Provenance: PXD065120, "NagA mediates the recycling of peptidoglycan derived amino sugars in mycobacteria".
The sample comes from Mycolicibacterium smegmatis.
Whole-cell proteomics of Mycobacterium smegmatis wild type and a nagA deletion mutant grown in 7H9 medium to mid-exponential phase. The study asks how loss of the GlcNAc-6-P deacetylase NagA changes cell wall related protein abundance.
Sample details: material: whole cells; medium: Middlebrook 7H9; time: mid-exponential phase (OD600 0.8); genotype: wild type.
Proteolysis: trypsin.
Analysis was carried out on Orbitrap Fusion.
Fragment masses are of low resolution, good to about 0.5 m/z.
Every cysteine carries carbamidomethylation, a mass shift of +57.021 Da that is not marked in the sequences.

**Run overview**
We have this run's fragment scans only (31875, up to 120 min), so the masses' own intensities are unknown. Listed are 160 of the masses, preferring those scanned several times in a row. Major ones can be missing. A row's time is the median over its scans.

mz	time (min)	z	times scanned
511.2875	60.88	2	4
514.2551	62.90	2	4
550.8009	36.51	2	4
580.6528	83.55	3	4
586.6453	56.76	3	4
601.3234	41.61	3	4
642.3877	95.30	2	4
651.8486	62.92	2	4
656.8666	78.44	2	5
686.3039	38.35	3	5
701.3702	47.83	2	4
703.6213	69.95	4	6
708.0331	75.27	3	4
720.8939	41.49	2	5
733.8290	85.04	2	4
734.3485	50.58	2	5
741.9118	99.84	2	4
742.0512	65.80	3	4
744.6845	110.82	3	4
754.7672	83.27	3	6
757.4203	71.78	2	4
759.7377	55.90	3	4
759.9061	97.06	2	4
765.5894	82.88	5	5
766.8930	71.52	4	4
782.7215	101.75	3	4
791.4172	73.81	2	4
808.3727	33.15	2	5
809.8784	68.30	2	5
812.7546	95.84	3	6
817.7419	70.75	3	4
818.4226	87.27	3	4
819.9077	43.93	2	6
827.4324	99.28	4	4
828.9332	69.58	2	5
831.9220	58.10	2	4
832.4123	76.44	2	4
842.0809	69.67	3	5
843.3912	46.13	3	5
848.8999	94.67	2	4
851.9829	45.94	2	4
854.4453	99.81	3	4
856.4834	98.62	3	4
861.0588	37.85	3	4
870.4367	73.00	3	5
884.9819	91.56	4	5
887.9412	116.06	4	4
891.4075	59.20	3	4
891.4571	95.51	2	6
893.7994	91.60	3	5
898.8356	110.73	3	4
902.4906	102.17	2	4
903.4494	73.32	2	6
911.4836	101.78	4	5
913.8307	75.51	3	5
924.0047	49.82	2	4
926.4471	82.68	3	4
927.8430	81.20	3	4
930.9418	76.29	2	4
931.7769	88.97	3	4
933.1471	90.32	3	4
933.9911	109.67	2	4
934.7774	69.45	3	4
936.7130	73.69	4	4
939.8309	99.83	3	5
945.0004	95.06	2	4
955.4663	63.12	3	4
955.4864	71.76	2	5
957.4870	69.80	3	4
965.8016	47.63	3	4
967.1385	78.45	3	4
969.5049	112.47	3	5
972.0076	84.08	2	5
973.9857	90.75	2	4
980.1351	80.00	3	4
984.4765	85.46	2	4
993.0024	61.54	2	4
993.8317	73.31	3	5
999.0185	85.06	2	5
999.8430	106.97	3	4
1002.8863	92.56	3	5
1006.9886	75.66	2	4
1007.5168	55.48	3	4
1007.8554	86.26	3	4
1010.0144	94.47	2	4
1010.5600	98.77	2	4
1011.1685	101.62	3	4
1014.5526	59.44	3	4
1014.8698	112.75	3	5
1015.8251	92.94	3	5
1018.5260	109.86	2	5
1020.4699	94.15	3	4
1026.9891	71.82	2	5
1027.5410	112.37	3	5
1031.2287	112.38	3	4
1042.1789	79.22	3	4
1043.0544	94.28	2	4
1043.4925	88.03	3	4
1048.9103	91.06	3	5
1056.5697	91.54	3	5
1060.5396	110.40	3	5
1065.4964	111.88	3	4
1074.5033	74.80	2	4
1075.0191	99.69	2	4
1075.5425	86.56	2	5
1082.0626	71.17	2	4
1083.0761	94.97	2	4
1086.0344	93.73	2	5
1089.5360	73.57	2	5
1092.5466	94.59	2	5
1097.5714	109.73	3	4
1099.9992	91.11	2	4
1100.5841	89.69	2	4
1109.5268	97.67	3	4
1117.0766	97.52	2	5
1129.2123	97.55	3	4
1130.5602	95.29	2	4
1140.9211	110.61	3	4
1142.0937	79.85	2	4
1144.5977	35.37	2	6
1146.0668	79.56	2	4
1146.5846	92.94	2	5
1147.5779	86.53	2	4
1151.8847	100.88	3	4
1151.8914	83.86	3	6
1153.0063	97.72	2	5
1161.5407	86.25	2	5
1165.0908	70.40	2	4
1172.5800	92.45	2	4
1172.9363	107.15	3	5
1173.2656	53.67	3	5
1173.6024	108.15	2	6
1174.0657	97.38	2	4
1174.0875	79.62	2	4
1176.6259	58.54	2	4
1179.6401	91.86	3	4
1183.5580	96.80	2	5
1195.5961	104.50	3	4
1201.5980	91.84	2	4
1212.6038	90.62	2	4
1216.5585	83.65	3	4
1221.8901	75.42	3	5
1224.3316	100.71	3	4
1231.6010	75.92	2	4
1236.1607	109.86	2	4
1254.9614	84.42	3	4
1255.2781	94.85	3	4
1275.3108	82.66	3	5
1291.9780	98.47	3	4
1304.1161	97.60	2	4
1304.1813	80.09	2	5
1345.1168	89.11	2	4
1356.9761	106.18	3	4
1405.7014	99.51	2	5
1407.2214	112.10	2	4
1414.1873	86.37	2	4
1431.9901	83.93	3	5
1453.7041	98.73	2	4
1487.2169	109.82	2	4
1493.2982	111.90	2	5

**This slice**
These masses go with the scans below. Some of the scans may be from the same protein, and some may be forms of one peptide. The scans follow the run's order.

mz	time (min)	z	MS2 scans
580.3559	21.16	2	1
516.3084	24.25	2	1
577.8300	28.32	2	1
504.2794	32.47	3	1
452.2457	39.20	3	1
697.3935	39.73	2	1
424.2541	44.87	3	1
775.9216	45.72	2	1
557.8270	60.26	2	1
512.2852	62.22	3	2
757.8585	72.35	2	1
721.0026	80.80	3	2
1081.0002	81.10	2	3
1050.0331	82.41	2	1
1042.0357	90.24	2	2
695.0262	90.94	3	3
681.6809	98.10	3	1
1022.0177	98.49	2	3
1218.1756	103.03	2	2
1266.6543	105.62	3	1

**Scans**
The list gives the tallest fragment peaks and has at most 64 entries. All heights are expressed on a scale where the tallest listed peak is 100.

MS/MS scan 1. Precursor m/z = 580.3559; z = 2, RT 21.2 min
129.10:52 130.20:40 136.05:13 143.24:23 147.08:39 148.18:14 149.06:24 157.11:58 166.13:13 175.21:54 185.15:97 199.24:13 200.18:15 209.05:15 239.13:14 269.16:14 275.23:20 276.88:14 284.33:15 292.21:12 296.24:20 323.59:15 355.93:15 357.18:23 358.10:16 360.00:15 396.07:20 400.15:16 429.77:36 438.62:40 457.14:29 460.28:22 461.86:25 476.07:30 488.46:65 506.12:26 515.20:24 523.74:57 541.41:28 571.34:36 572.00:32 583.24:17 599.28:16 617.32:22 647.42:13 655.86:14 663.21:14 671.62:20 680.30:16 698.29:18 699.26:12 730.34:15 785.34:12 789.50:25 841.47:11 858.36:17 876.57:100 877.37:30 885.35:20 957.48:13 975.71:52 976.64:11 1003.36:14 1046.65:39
What it could be:
1. IAVSGDKLTKK (very strong, 99%)
Source protein: Large ribosomal subunit protein uL13 (rplM, A0QSP8)
Matched peaks: 129.10 = y1-H2O+, 147.08 = y1+, 157.11 = a2+, 185.15 = b2+, 275.23 = y2+, 284.33 = b3+, 488.46 = y9++, 523.74 = y10++, 571.34 = precursor-H2O++, 617.32 = y5+, 789.50 = y7+, 876.57 = y8+, 877.37 = y8+ iso1, 975.71 = y9+, 976.64 = y9+ iso1, 1046.65 = y10+

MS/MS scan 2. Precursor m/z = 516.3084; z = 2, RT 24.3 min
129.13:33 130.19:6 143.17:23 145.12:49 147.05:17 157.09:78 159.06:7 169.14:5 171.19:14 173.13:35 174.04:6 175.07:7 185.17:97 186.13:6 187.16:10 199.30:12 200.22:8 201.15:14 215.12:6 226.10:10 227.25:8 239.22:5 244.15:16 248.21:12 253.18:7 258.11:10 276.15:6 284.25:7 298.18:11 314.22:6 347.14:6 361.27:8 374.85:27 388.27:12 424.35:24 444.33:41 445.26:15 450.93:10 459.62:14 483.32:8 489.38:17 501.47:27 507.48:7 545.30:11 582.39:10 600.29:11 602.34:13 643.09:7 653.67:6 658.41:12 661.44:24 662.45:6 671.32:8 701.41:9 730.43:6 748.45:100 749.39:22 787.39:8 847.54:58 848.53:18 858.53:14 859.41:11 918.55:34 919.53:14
Compared with scan 1, the neutral mass is about 128.10 Da lighter. Recurring here: scan 1's b2+, b3+ and y1+. Shifted by that mass, divided by the ion's charge: scan 1's y5+ to 489.38 (y4+ here), y7+ to 661.44 (y6+ here), y8+ to 748.45 (y7+ here), y9+ to 847.54 (y8+ here), y9++ to 424.35 (y8++ here).
What it could be:
1. IAVSGDKLTK (very strong, 99%)
Source protein: Large ribosomal subunit protein uL13 (rplM, A0QSP8)
Matched peaks: 129.13 = y1-H2O+, 147.05 = y1+, 157.09 = a2+, 185.17 = b2+, 248.21 = y2+, 284.25 = b3+, 361.27 = y3+, 374.85 = y7++, 424.35 = y8++, 489.38 = y4+, 507.48 = precursor-H2O++, 661.44 = y6+, 662.45 = y6+ iso1, 671.32 = b7+, 730.43 = y7-H2O+, 748.45 = y7+, 749.39 = y7+ iso1, 847.54 = y8+, 848.53 = y8+ iso1, 918.55 = y9+, 919.53 = y9+ iso1

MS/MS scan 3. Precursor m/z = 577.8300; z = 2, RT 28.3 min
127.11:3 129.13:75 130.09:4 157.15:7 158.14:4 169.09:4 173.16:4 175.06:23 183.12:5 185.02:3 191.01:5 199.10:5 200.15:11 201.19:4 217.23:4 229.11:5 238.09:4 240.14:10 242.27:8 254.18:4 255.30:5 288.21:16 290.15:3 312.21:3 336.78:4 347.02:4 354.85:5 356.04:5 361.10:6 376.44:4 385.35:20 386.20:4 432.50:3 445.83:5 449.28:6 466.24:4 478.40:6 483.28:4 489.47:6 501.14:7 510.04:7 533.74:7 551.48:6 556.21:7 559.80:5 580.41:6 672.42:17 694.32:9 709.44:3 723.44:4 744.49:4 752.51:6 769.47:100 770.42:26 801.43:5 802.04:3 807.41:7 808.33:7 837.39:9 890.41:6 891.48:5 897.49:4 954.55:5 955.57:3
What it could be:
1. SAVGAPILVDGR (strong, 90%)
Source protein: histidine kinase (MSMEG_0980, A0QR44)
Matched peaks: 157.15 = y1-H2O+, 175.06 = y1+, 240.14 = b3-H2O+, 347.02 = y3+, 385.35 = y7++, 483.28 = b6+, 672.42 = y6+, 709.44 = b8+, 752.51 = y7-NH3+, 769.47 = y7+, 770.42 = y7+ iso1, 897.49 = y9+

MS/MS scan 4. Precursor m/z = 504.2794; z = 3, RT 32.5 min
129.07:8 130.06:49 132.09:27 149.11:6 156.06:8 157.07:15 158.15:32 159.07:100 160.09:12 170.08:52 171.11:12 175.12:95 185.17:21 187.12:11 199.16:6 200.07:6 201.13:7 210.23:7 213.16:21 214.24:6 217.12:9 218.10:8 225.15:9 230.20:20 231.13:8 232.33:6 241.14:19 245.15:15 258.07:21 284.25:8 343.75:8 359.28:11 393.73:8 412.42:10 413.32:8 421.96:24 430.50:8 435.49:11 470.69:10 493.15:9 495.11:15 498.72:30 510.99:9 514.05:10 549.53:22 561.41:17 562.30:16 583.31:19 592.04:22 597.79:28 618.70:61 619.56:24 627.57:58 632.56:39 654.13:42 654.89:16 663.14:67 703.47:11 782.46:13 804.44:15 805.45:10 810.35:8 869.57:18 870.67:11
What it could be:
1. WAAGAPDREILRR (very strong, 99%)
Source protein: FMN dependent NADH:quinone oxidoreductase (azoR, A0QXP9)
Matched peaks: 157.07 = y1-H2O+, 159.07 = immonium W, 175.12 = y1+, 230.20 = a2+, 258.07 = b2+, 343.75 = y5++, 421.96 = y6++, 498.72 = precursor-H2O+++, 592.04 = y10++, 627.57 = y11++, 663.14 = y12++

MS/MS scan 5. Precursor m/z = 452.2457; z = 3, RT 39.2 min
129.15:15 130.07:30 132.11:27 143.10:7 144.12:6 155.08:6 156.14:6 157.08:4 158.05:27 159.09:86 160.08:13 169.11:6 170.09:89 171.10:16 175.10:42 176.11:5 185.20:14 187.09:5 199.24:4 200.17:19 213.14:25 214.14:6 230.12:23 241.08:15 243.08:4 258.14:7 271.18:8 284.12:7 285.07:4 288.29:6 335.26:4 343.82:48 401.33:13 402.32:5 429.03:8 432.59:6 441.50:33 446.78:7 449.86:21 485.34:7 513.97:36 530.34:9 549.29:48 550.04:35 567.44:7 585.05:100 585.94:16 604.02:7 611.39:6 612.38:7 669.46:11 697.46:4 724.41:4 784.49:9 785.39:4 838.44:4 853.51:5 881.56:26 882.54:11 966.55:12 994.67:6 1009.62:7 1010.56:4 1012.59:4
Against scan 4, this peptide measures about 156.10 Da lighter. Shared peaks include that scan's b2+ and y1+. Moved by the same mass, divided by the ion's charge: that scan's y6++ to 343.82 (y5++ here), y10++ to 513.97 (y9++ here), y11++ to 549.29 (y10++ here), y12++ to 585.05 (y11++ here).
What it could be:
1. WAAGAPDREILR (very strong, 99%)
Source protein: FMN dependent NADH:quinone oxidoreductase (azoR, A0QXP9)
Matched peaks: 158.05 = y1-NH3+, 159.09 = immonium W, 175.10 = y1+, 230.12 = a2+, 258.14 = b2+, 271.18 = y2-NH3+, 288.29 = y2+, 335.26 = b7++, 343.82 = y5++, 401.33 = y3+, 402.32 = y3+ iso1, 449.86 = y7++, 485.34 = y8++, 513.97 = y9++, 530.34 = y4+, 549.29 = y10++, 585.05 = y11++, 669.46 = b7+ or y5-NH3+, 784.49 = y6-NH3+, 785.39 = y6-NH3+ iso1, 881.56 = y7-NH3+, 882.54 = y7-NH3+ iso1

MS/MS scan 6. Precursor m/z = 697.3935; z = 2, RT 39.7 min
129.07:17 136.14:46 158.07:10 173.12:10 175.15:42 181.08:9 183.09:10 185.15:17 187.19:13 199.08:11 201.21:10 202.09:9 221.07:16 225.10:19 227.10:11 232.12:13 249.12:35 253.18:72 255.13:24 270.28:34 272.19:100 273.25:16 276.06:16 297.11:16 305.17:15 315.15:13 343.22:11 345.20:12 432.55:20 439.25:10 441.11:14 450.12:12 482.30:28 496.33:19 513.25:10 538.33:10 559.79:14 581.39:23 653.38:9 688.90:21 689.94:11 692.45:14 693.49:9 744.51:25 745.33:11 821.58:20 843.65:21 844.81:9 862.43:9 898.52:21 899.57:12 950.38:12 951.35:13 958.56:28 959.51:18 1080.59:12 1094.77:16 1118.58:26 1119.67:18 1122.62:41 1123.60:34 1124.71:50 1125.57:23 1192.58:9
What it could be:
1. TIGELLEKHPTR (weak, 40%)
Source protein: Large ribosomal subunit protein uL13 (rplM, A0QSP8), if the peptide is right
Matched peaks: 158.07 = y1-NH3+, 175.15 = y1+, 187.19 = a2+, 272.19 = b3+, 276.06 = y2+, 496.33 = b5-H2O+, 1118.58 = b10+, 1119.67 = b10+ iso1, 1122.62 = y9+, 1123.60 = y9+ iso1

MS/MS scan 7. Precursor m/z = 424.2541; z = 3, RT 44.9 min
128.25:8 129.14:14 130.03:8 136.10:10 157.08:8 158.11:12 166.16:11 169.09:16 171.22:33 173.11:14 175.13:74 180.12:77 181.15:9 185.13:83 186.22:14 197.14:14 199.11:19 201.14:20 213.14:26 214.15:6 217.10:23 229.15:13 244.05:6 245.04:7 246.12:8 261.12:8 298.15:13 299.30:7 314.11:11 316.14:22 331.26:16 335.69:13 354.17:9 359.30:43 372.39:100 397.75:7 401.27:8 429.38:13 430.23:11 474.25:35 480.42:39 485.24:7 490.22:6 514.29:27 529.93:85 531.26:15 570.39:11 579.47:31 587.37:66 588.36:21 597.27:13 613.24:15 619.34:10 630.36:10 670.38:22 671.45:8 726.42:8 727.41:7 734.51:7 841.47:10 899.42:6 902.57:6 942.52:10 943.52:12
What it could be:
1. IVVTDLVAERR (very strong, 99%)
Source protein: Alcohol dehydrogenase GroES-like protein (MSMEI_3521, I7GBQ6)
Matched peaks: 158.11 = y1-NH3+, 166.16 = y2++, 175.13 = y1+, 185.13 = a2+, 213.14 = b2+, 314.11 = y2-NH3+, 316.14 = y5++, 331.26 = y2+, 372.39 = y6++, 480.42 = y8++, 514.29 = y4-NH3+, 529.93 = y9++, 531.26 = y4+, 579.47 = y10++, 630.36 = y5+, 726.42 = y6-NH3+

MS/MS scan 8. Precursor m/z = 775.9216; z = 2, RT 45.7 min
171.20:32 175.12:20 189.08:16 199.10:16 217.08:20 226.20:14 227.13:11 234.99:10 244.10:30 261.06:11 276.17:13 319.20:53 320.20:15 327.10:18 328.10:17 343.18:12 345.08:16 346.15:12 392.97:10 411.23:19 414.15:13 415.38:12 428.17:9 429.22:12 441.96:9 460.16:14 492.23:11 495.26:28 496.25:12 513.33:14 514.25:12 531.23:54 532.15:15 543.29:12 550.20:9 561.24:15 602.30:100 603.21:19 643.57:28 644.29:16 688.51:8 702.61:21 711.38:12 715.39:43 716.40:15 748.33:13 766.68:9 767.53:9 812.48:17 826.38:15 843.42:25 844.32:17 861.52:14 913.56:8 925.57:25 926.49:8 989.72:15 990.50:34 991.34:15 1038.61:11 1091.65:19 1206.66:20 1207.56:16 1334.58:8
What it could be:
1. VVENAIIGM[Oxidation]LPHNK (very strong, 99%)
Source protein: Large ribosomal subunit protein uL13 (rplM, A0QSP8)
Matched peaks: 171.20 = a2+, 199.10 = b2+, 244.10 = y2-NH3+, 261.06 = y2+, 414.15 = a4+, 495.26 = y4+ or b5-H2O+, 513.33 = b5+, 812.48 = y7+, 925.57 = y8+, 1038.61 = y9+, 1206.66 = y11-NH3+, 1207.56 = y11-NH3+ iso1, 1334.58 = y12-H2O+

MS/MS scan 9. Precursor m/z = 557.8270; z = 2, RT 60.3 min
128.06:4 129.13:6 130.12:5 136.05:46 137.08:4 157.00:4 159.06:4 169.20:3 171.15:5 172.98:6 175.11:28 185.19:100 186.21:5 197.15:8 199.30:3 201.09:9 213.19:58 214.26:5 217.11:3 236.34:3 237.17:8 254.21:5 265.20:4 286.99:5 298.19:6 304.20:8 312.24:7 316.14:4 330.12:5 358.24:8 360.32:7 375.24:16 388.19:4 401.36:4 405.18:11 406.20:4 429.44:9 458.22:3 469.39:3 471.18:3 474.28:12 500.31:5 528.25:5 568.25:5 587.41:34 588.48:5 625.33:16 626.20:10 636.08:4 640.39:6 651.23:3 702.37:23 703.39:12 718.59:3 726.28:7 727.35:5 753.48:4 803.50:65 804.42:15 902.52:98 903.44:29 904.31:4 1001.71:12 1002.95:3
Against scan 7, this peptide measures about 156.10 Da lighter. Recurring here: that scan's b2+ and y1+. Shifted by that mass: scan 7's y4+ to 375.24 (y3+ here), y5+ to 474.28 (y4+ here).
What it could be:
1. IVVTDLVAER (very strong, 99%)
Source protein: Alcohol dehydrogenase GroES-like protein (MSMEI_3521, I7GBQ6)
Matched peaks: 175.11 = y1+, 185.19 = a2+, 213.19 = b2+, 304.20 = y2+, 312.24 = b3+, 358.24 = y3-NH3+, 375.24 = y3+, 474.28 = y4+, 500.31 = a5+, 528.25 = b5+, 587.41 = y5+, 588.48 = y5+ iso1, 702.37 = y6+, 703.39 = y6+ iso1, 803.50 = y7+, 804.42 = y7+ iso1, 902.52 = y8+, 903.44 = y8+ iso1, 1001.71 = y9+

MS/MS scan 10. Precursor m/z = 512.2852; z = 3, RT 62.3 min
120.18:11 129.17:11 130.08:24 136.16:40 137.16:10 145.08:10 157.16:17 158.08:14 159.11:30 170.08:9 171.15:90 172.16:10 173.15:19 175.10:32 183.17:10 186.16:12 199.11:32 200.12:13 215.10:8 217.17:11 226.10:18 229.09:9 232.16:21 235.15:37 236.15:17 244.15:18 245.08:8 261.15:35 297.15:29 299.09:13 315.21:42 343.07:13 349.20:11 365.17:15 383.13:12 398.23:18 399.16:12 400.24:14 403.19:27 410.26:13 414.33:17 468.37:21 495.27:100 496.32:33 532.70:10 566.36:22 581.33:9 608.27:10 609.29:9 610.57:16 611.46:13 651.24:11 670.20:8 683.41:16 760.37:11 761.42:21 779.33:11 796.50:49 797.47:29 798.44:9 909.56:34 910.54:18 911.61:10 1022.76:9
Against scan 8, the neutral mass is about 15.99 Da lighter. Shared peaks include scan 8's b2+ and y2+. Moved by the same mass: that scan's y8+ to 909.56.
What it could be:
1. VVENAIIGMLPHNK (very strong, 99%)
Source protein: Large ribosomal subunit protein uL13 (rplM, A0QSP8)
Matched peaks: 130.08 = y1-NH3+, 171.15 = a2+, 199.11 = b2+, 244.15 = y2-NH3+, 261.15 = y2+, 398.23 = y3+, 495.27 = y4+, 496.32 = y4+ iso1, 608.27 = y5+, 796.50 = b8+ or y7+, 909.56 = y8+, 910.54 = y8+ iso1

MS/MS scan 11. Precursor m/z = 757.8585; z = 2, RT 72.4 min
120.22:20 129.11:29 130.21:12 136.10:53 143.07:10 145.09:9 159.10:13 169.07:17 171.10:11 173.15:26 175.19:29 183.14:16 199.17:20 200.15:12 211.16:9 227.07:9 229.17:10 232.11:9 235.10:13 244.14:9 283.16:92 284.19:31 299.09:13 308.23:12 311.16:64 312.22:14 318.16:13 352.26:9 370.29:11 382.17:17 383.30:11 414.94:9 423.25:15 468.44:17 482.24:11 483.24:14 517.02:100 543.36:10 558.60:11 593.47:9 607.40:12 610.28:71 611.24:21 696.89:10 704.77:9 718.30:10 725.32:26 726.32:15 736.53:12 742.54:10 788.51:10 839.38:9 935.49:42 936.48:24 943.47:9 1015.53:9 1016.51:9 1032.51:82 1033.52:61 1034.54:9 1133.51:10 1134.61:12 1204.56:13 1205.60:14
What it could be:
1. FYATPPIDGAFCR (very strong, 99%)
Source protein: Alcohol dehydrogenase GroES-like protein (MSMEI_3521, I7GBQ6)
Matched peaks: 136.10 = immonium Y, 175.19 = y1+, 283.16 = a2+, 311.16 = b2+, 318.16 = y2-NH3+, 382.17 = b3+, 468.44 = y8++, 482.24 = y3+, 483.24 = b4+, 517.02 = y9++, 610.28 = y5+, 611.24 = y5+ iso1, 725.32 = y6+, 726.32 = y6+ iso1, 935.49 = y8+, 936.48 = y8+ iso1, 1015.53 = b10-H2O+ or y9-NH3+, 1032.51 = y9+, 1133.51 = y10+, 1204.56 = y11+

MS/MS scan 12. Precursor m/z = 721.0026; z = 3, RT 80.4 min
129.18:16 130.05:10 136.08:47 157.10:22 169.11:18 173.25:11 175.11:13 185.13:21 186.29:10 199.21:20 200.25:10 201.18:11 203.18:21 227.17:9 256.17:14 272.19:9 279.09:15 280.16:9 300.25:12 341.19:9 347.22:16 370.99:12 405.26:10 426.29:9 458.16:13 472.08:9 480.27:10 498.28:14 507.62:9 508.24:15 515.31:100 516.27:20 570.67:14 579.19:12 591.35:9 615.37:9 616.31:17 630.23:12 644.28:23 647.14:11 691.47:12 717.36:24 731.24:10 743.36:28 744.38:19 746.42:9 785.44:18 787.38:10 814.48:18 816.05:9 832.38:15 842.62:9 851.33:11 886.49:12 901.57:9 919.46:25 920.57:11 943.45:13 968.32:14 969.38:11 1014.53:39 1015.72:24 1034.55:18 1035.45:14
What it could be:
1. YDLDHVAEALDSDSDPASLK (very strong, 99%)
Source protein: Alcohol dehydrogenase GroES-like protein (MSMEI_3521, I7GBQ6)
Matched peaks: 136.08 = immonium Y, 279.09 = b2+, 347.22 = y3+, 498.28 = y5-NH3+, 515.31 = y5+, 516.27 = y5+ iso1, 616.31 = a5+, 630.23 = y6+, 644.28 = b5+, 717.36 = y7+, 743.36 = b6+, 814.48 = b7+ or y8-H2O+, 832.38 = y8+, 919.46 = y9+, 920.57 = y9+ iso1, 943.45 = b8+, 1014.53 = b9+, 1015.72 = b9+ iso1, 1034.55 = y10+, 1035.45 = y10+ iso1

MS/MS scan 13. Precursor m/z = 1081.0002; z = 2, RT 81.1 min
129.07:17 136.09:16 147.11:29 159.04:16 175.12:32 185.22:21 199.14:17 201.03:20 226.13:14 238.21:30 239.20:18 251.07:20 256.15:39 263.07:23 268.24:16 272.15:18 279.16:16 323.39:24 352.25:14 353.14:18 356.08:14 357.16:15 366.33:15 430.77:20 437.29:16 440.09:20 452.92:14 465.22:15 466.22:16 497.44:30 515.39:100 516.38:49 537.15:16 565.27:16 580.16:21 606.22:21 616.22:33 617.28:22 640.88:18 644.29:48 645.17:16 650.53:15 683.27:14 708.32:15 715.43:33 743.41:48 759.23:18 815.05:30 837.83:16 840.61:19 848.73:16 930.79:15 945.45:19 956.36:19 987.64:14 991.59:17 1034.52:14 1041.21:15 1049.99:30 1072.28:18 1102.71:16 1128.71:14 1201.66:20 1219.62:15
Same neutral mass as scan 12, in a different charge state. Recurring here: scan 12's b2+, b5+, b6+, y5+ and y10+.
What it could be:
1. YDLDHVAEALDSDSDPASLK (strong, 90%)
Source protein: Alcohol dehydrogenase GroES-like protein (MSMEI_3521, I7GBQ6)
Matched peaks: 129.07 = y1-H2O+, 147.11 = y1+, 251.07 = a2+, 279.16 = b2+, 497.44 = y5-H2O+, 515.39 = y5+, 616.22 = a5+, 644.29 = b5+, 645.17 = b5+ iso1, 715.43 = a6+, 743.41 = b6+, 1034.52 = y10+, 1072.28 = precursor-H2O++, 1201.66 = y12-NH3+

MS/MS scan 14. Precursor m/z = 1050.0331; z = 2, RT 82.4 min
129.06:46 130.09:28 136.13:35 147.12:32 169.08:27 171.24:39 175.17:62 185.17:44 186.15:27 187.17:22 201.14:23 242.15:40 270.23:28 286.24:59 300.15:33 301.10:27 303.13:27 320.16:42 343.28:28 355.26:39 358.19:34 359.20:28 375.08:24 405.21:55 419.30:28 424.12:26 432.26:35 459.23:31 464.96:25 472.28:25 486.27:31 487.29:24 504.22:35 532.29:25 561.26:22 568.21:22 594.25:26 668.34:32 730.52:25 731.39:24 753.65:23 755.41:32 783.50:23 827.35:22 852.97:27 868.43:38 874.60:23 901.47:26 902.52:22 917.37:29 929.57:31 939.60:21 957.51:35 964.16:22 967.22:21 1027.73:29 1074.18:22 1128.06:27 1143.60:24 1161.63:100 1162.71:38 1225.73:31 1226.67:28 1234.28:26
What it could be:
1. IGDFVVNEPM[Oxidation]ILGHELSGR (very strong, 99%)
Source protein: Alcohol dehydrogenase GroES-like protein (MSMEI_3521, I7GBQ6)
Matched peaks: 171.24 = b2+, 175.17 = y1+, 286.24 = b3+, 405.21 = a4+, 432.26 = y4+, 532.29 = b5+, 561.26 = y5+, 755.41 = y7+, 868.43 = y8+, 874.60 = b8+, 1225.73 = y11+, 1226.67 = y11+ iso1

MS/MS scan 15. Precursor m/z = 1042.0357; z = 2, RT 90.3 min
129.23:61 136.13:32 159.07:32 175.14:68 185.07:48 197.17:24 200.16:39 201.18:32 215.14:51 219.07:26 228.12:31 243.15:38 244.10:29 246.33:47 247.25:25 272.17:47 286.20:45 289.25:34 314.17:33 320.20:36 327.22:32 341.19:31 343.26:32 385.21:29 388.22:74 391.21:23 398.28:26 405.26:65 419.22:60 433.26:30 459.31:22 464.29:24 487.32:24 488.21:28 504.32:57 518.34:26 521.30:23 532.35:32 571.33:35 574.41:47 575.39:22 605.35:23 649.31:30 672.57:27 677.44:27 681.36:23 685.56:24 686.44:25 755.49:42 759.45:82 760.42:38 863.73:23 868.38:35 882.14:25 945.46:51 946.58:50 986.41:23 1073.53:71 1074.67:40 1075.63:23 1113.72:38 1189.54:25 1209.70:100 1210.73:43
Relative to scan 14, the neutral mass is about 15.99 Da lighter. The peaks in common include scan 14's b3+, b5+, y1+, y7+ and y8+. Moved by the same mass: that scan's y11+ to 1209.70.
What it could be:
1. IGDFVVNEPMILGHELSGR (strong, 90%)
Source protein: Alcohol dehydrogenase GroES-like protein (MSMEI_3521, I7GBQ6)
Matched peaks: 175.14 = y1+, 286.20 = b3+, 433.26 = b4+, 532.35 = b5+, 605.35 = y11++, 681.36 = y6-NH3+, 755.49 = y7+, 868.38 = y8+, 1209.70 = y11+, 1210.73 = y11+ iso1

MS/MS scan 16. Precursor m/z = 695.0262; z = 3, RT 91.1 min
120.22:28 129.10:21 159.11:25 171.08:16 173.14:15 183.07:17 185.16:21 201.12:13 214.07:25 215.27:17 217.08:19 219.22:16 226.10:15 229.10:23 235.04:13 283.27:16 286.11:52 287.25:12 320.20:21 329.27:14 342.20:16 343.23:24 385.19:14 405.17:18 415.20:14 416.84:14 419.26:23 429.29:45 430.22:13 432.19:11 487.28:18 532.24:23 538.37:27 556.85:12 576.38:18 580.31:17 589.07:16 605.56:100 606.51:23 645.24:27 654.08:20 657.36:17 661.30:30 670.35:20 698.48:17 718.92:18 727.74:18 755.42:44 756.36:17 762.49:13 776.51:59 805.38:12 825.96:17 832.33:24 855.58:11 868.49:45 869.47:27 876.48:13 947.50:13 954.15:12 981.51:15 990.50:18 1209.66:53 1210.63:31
Same neutral mass as scan 15, at another charge. The peaks in common include that scan's b3+, b5+, y7+, y8+, y11+ and y11++.
What it could be:
1. IGDFVVNEPMILGHELSGR (very strong, 99%)
Source protein: Alcohol dehydrogenase GroES-like protein (MSMEI_3521, I7GBQ6)
Matched peaks: 120.22 = immonium F, 171.08 = b2+, 286.11 = b3+, 415.20 = b4-H2O+ or y4-NH3+, 432.19 = y4+, 532.24 = b5+, 556.85 = y10++, 605.56 = y11++, 670.35 = y12++, 698.48 = y6+, 755.42 = y7+, 756.36 = y7+ iso1, 776.51 = y14++, 825.96 = y15++, 868.49 = y8+, 869.47 = y8+ iso1, 981.51 = y9+, 1209.66 = y11+, 1210.63 = y11+ iso1

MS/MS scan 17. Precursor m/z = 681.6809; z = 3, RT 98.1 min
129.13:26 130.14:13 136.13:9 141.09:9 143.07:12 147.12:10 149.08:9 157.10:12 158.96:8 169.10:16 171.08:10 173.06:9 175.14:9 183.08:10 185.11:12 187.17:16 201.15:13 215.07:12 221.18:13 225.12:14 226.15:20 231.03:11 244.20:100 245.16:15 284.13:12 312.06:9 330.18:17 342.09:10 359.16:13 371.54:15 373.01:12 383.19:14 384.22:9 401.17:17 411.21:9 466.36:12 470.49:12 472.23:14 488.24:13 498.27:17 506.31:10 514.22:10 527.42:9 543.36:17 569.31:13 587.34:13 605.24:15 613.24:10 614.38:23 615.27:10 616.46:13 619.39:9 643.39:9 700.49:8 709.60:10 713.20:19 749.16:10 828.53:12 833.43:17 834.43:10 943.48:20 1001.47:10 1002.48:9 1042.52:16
What it could be:
1. FGATEVLDPAVDDVAALDPK (very strong, 99%)
Source protein: Alcohol dehydrogenase GroES-like protein (MSMEI_3521, I7GBQ6)
Matched peaks: 129.13 = y1-H2O+, 147.12 = y1+, 226.15 = y2-H2O+, 244.20 = y2+, 359.16 = y3+, 472.23 = y4+, 488.24 = b5-H2O+, 506.31 = b5+, 543.36 = y5+, 605.24 = b6+, 614.38 = y6+, 615.27 = y6+ iso1, 828.53 = y8+, 833.43 = b8+, 834.43 = b8+ iso1, 943.48 = y9+, 1001.47 = b10+, 1042.52 = y10+

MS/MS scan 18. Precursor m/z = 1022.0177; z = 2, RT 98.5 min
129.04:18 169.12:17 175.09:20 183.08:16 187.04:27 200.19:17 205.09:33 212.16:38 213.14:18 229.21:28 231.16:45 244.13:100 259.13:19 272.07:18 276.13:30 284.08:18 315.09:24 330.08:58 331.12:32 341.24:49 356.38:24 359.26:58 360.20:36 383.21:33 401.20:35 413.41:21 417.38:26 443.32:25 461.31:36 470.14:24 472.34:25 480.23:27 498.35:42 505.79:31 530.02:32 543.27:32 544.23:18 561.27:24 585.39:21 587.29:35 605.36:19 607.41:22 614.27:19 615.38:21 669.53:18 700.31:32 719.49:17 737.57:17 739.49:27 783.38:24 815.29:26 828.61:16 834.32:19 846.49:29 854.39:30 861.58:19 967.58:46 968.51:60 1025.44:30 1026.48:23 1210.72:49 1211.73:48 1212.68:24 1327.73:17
Same neutral mass as scan 17, in a different charge state and at about the same time. Recurring here: scan 17's b6+, y2+, y3+, y4+, y5+ and y6+.
What it could be:
1. FGATEVLDPAVDDVAALDPK (very strong, 99%)
Source protein: Alcohol dehydrogenase GroES-like protein (MSMEI_3521, I7GBQ6)
Matched peaks: 129.04 = y1-H2O+, 187.04 = b2-H2O+, 205.09 = b2+, 244.13 = y2+, 259.13 = b3-NH3+, 276.13 = b3+, 359.26 = y3+, 472.34 = y4+, 543.27 = y5+, 587.29 = b6-H2O+, 605.36 = b6+, 614.27 = y6+, 700.31 = b7-H2O+, 815.29 = b8-H2O+, 1210.72 = y12+

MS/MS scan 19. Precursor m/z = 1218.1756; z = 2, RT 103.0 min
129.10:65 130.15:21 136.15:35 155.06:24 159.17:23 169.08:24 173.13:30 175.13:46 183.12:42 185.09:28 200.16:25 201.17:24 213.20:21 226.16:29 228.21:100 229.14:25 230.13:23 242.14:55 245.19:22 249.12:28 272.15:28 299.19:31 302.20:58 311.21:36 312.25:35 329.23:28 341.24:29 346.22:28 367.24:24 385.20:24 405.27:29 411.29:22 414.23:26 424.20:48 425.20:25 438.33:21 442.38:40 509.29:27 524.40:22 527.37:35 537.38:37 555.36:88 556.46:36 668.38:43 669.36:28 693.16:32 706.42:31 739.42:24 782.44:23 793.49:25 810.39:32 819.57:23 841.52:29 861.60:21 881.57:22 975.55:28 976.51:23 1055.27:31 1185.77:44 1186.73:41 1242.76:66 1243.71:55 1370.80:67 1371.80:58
What it could be:
1. AGVVPGSSILIAGAGPIGVICAQTAR (strong, 90%)
Source protein: Alcohol dehydrogenase GroES-like protein (MSMEI_3521, I7GBQ6)
Matched peaks: 129.10 = b2+, 175.13 = y1+, 200.16 = a3+, 228.21 = b3+, 329.23 = y3-H2O+, 424.20 = b5+, 706.42 = y6+, 819.57 = y7+, 881.57 = b10+, 975.55 = y9+, 1055.27 = y22++, 1185.77 = y11+, 1186.73 = y11+ iso1, 1242.76 = y12+, 1243.71 = y12+ iso1, 1370.80 = y14+, 1371.80 = y14+ iso1

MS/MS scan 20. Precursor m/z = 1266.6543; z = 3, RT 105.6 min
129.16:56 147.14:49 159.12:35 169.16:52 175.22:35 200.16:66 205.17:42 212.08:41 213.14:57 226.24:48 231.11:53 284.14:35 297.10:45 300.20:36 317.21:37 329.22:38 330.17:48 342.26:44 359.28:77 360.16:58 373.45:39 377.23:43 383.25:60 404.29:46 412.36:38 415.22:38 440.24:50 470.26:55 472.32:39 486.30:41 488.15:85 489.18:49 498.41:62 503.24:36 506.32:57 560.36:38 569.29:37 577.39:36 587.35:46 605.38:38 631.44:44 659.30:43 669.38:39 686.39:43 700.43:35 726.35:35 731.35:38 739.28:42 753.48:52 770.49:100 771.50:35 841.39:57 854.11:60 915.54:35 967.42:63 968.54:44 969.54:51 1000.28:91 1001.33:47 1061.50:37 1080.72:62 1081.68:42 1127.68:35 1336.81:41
Against scan 17, the neutral mass is about 1754.92 Da heavier. Shared peaks include scan 17's b5+, b6+ and y1+.
What it could be:
1. FGATEVLDPAVDDVAALDPKVDAFVDASGAAPAVVSGIK (strong, 90%)
Source protein: Alcohol dehydrogenase GroES-like protein (MSMEI_3521, I7GBQ6)
Matched peaks: 129.16 = y1-H2O+, 147.14 = y1+, 205.17 = b2+, 317.21 = y3+, 377.23 = b4+, 404.29 = y4+, 503.24 = y5+, 506.32 = b5+, 605.38 = b6+, 700.43 = b7-H2O+, 770.49 = y8+, 771.50 = y8+ iso1, 841.39 = y9+, 969.54 = y11+, 1000.28 = y21++, 1127.68 = y13+

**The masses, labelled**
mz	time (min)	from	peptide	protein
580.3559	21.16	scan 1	IAVSGDKLTKK	rplM
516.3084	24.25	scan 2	IAVSGDKLTK	rplM
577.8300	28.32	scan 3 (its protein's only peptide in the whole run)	SAVGAPILVDGR	histidine kinase (A0QR44) (rests on one peptide)
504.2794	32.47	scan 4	WAAGAPDREILRR	azoR
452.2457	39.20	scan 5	WAAGAPDREILR	azoR
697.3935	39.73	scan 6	TIGELLEKHPTR (only a guess)	rplM, if the peptide is right
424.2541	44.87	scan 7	IVVTDLVAERR	Alcohol dehydrogenase GroES-like protein (I7GBQ6)
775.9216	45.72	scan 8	VVENAIIGM[Oxidation]LPHNK	rplM
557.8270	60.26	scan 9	IVVTDLVAER	Alcohol dehydrogenase GroES-like protein (I7GBQ6)
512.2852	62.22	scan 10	VVENAIIGMLPHNK	rplM
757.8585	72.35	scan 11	FYATPPIDGAFCR	Alcohol dehydrogenase GroES-like protein (I7GBQ6)
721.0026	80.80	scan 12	YDLDHVAEALDSDSDPASLK	Alcohol dehydrogenase GroES-like protein (I7GBQ6)
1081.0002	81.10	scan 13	YDLDHVAEALDSDSDPASLK	Alcohol dehydrogenase GroES-like protein (I7GBQ6)
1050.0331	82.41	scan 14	IGDFVVNEPM[Oxidation]ILGHELSGR	Alcohol dehydrogenase GroES-like protein (I7GBQ6)
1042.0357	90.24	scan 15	IGDFVVNEPMILGHELSGR	Alcohol dehydrogenase GroES-like protein (I7GBQ6)
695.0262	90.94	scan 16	IGDFVVNEPMILGHELSGR	Alcohol dehydrogenase GroES-like protein (I7GBQ6)
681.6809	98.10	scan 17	FGATEVLDPAVDDVAALDPK	Alcohol dehydrogenase GroES-like protein (I7GBQ6)
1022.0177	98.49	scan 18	FGATEVLDPAVDDVAALDPK	Alcohol dehydrogenase GroES-like protein (I7GBQ6)
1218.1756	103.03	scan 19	AGVVPGSSILIAGAGPIGVICAQTAR	Alcohol dehydrogenase GroES-like protein (I7GBQ6)
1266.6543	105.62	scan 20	FGATEVLDPAVDDVAALDPKVDAFVDASGAAPAVVSGIK	Alcohol dehydrogenase GroES-like protein (I7GBQ6)

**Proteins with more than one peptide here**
- Scans 1, 2, 8 and 10: 3 peptides of Large ribosomal subunit protein uL13 (rplM, A0QSP8). These scans cover residues 62-72 and 100-113 of its 147 residues. Scan 6 may belong here too.
- Scans 4 and 5: 2 peptides of FMN dependent NADH:quinone oxidoreductase (azoR, A0QXP9). These scans cover residues 30-42 of its 205 residues.
- Scans 7, 9, 11, 12, 13, 14, 15, 16, 17, 18, 19 and 20: 8 peptides of Alcohol dehydrogenase GroES-like protein (MSMEI_3521, I7GBQ6). These scans cover residues 83-101, 145-157, 194-219, 226-236, 242-280 and 344-363 of its 369 residues.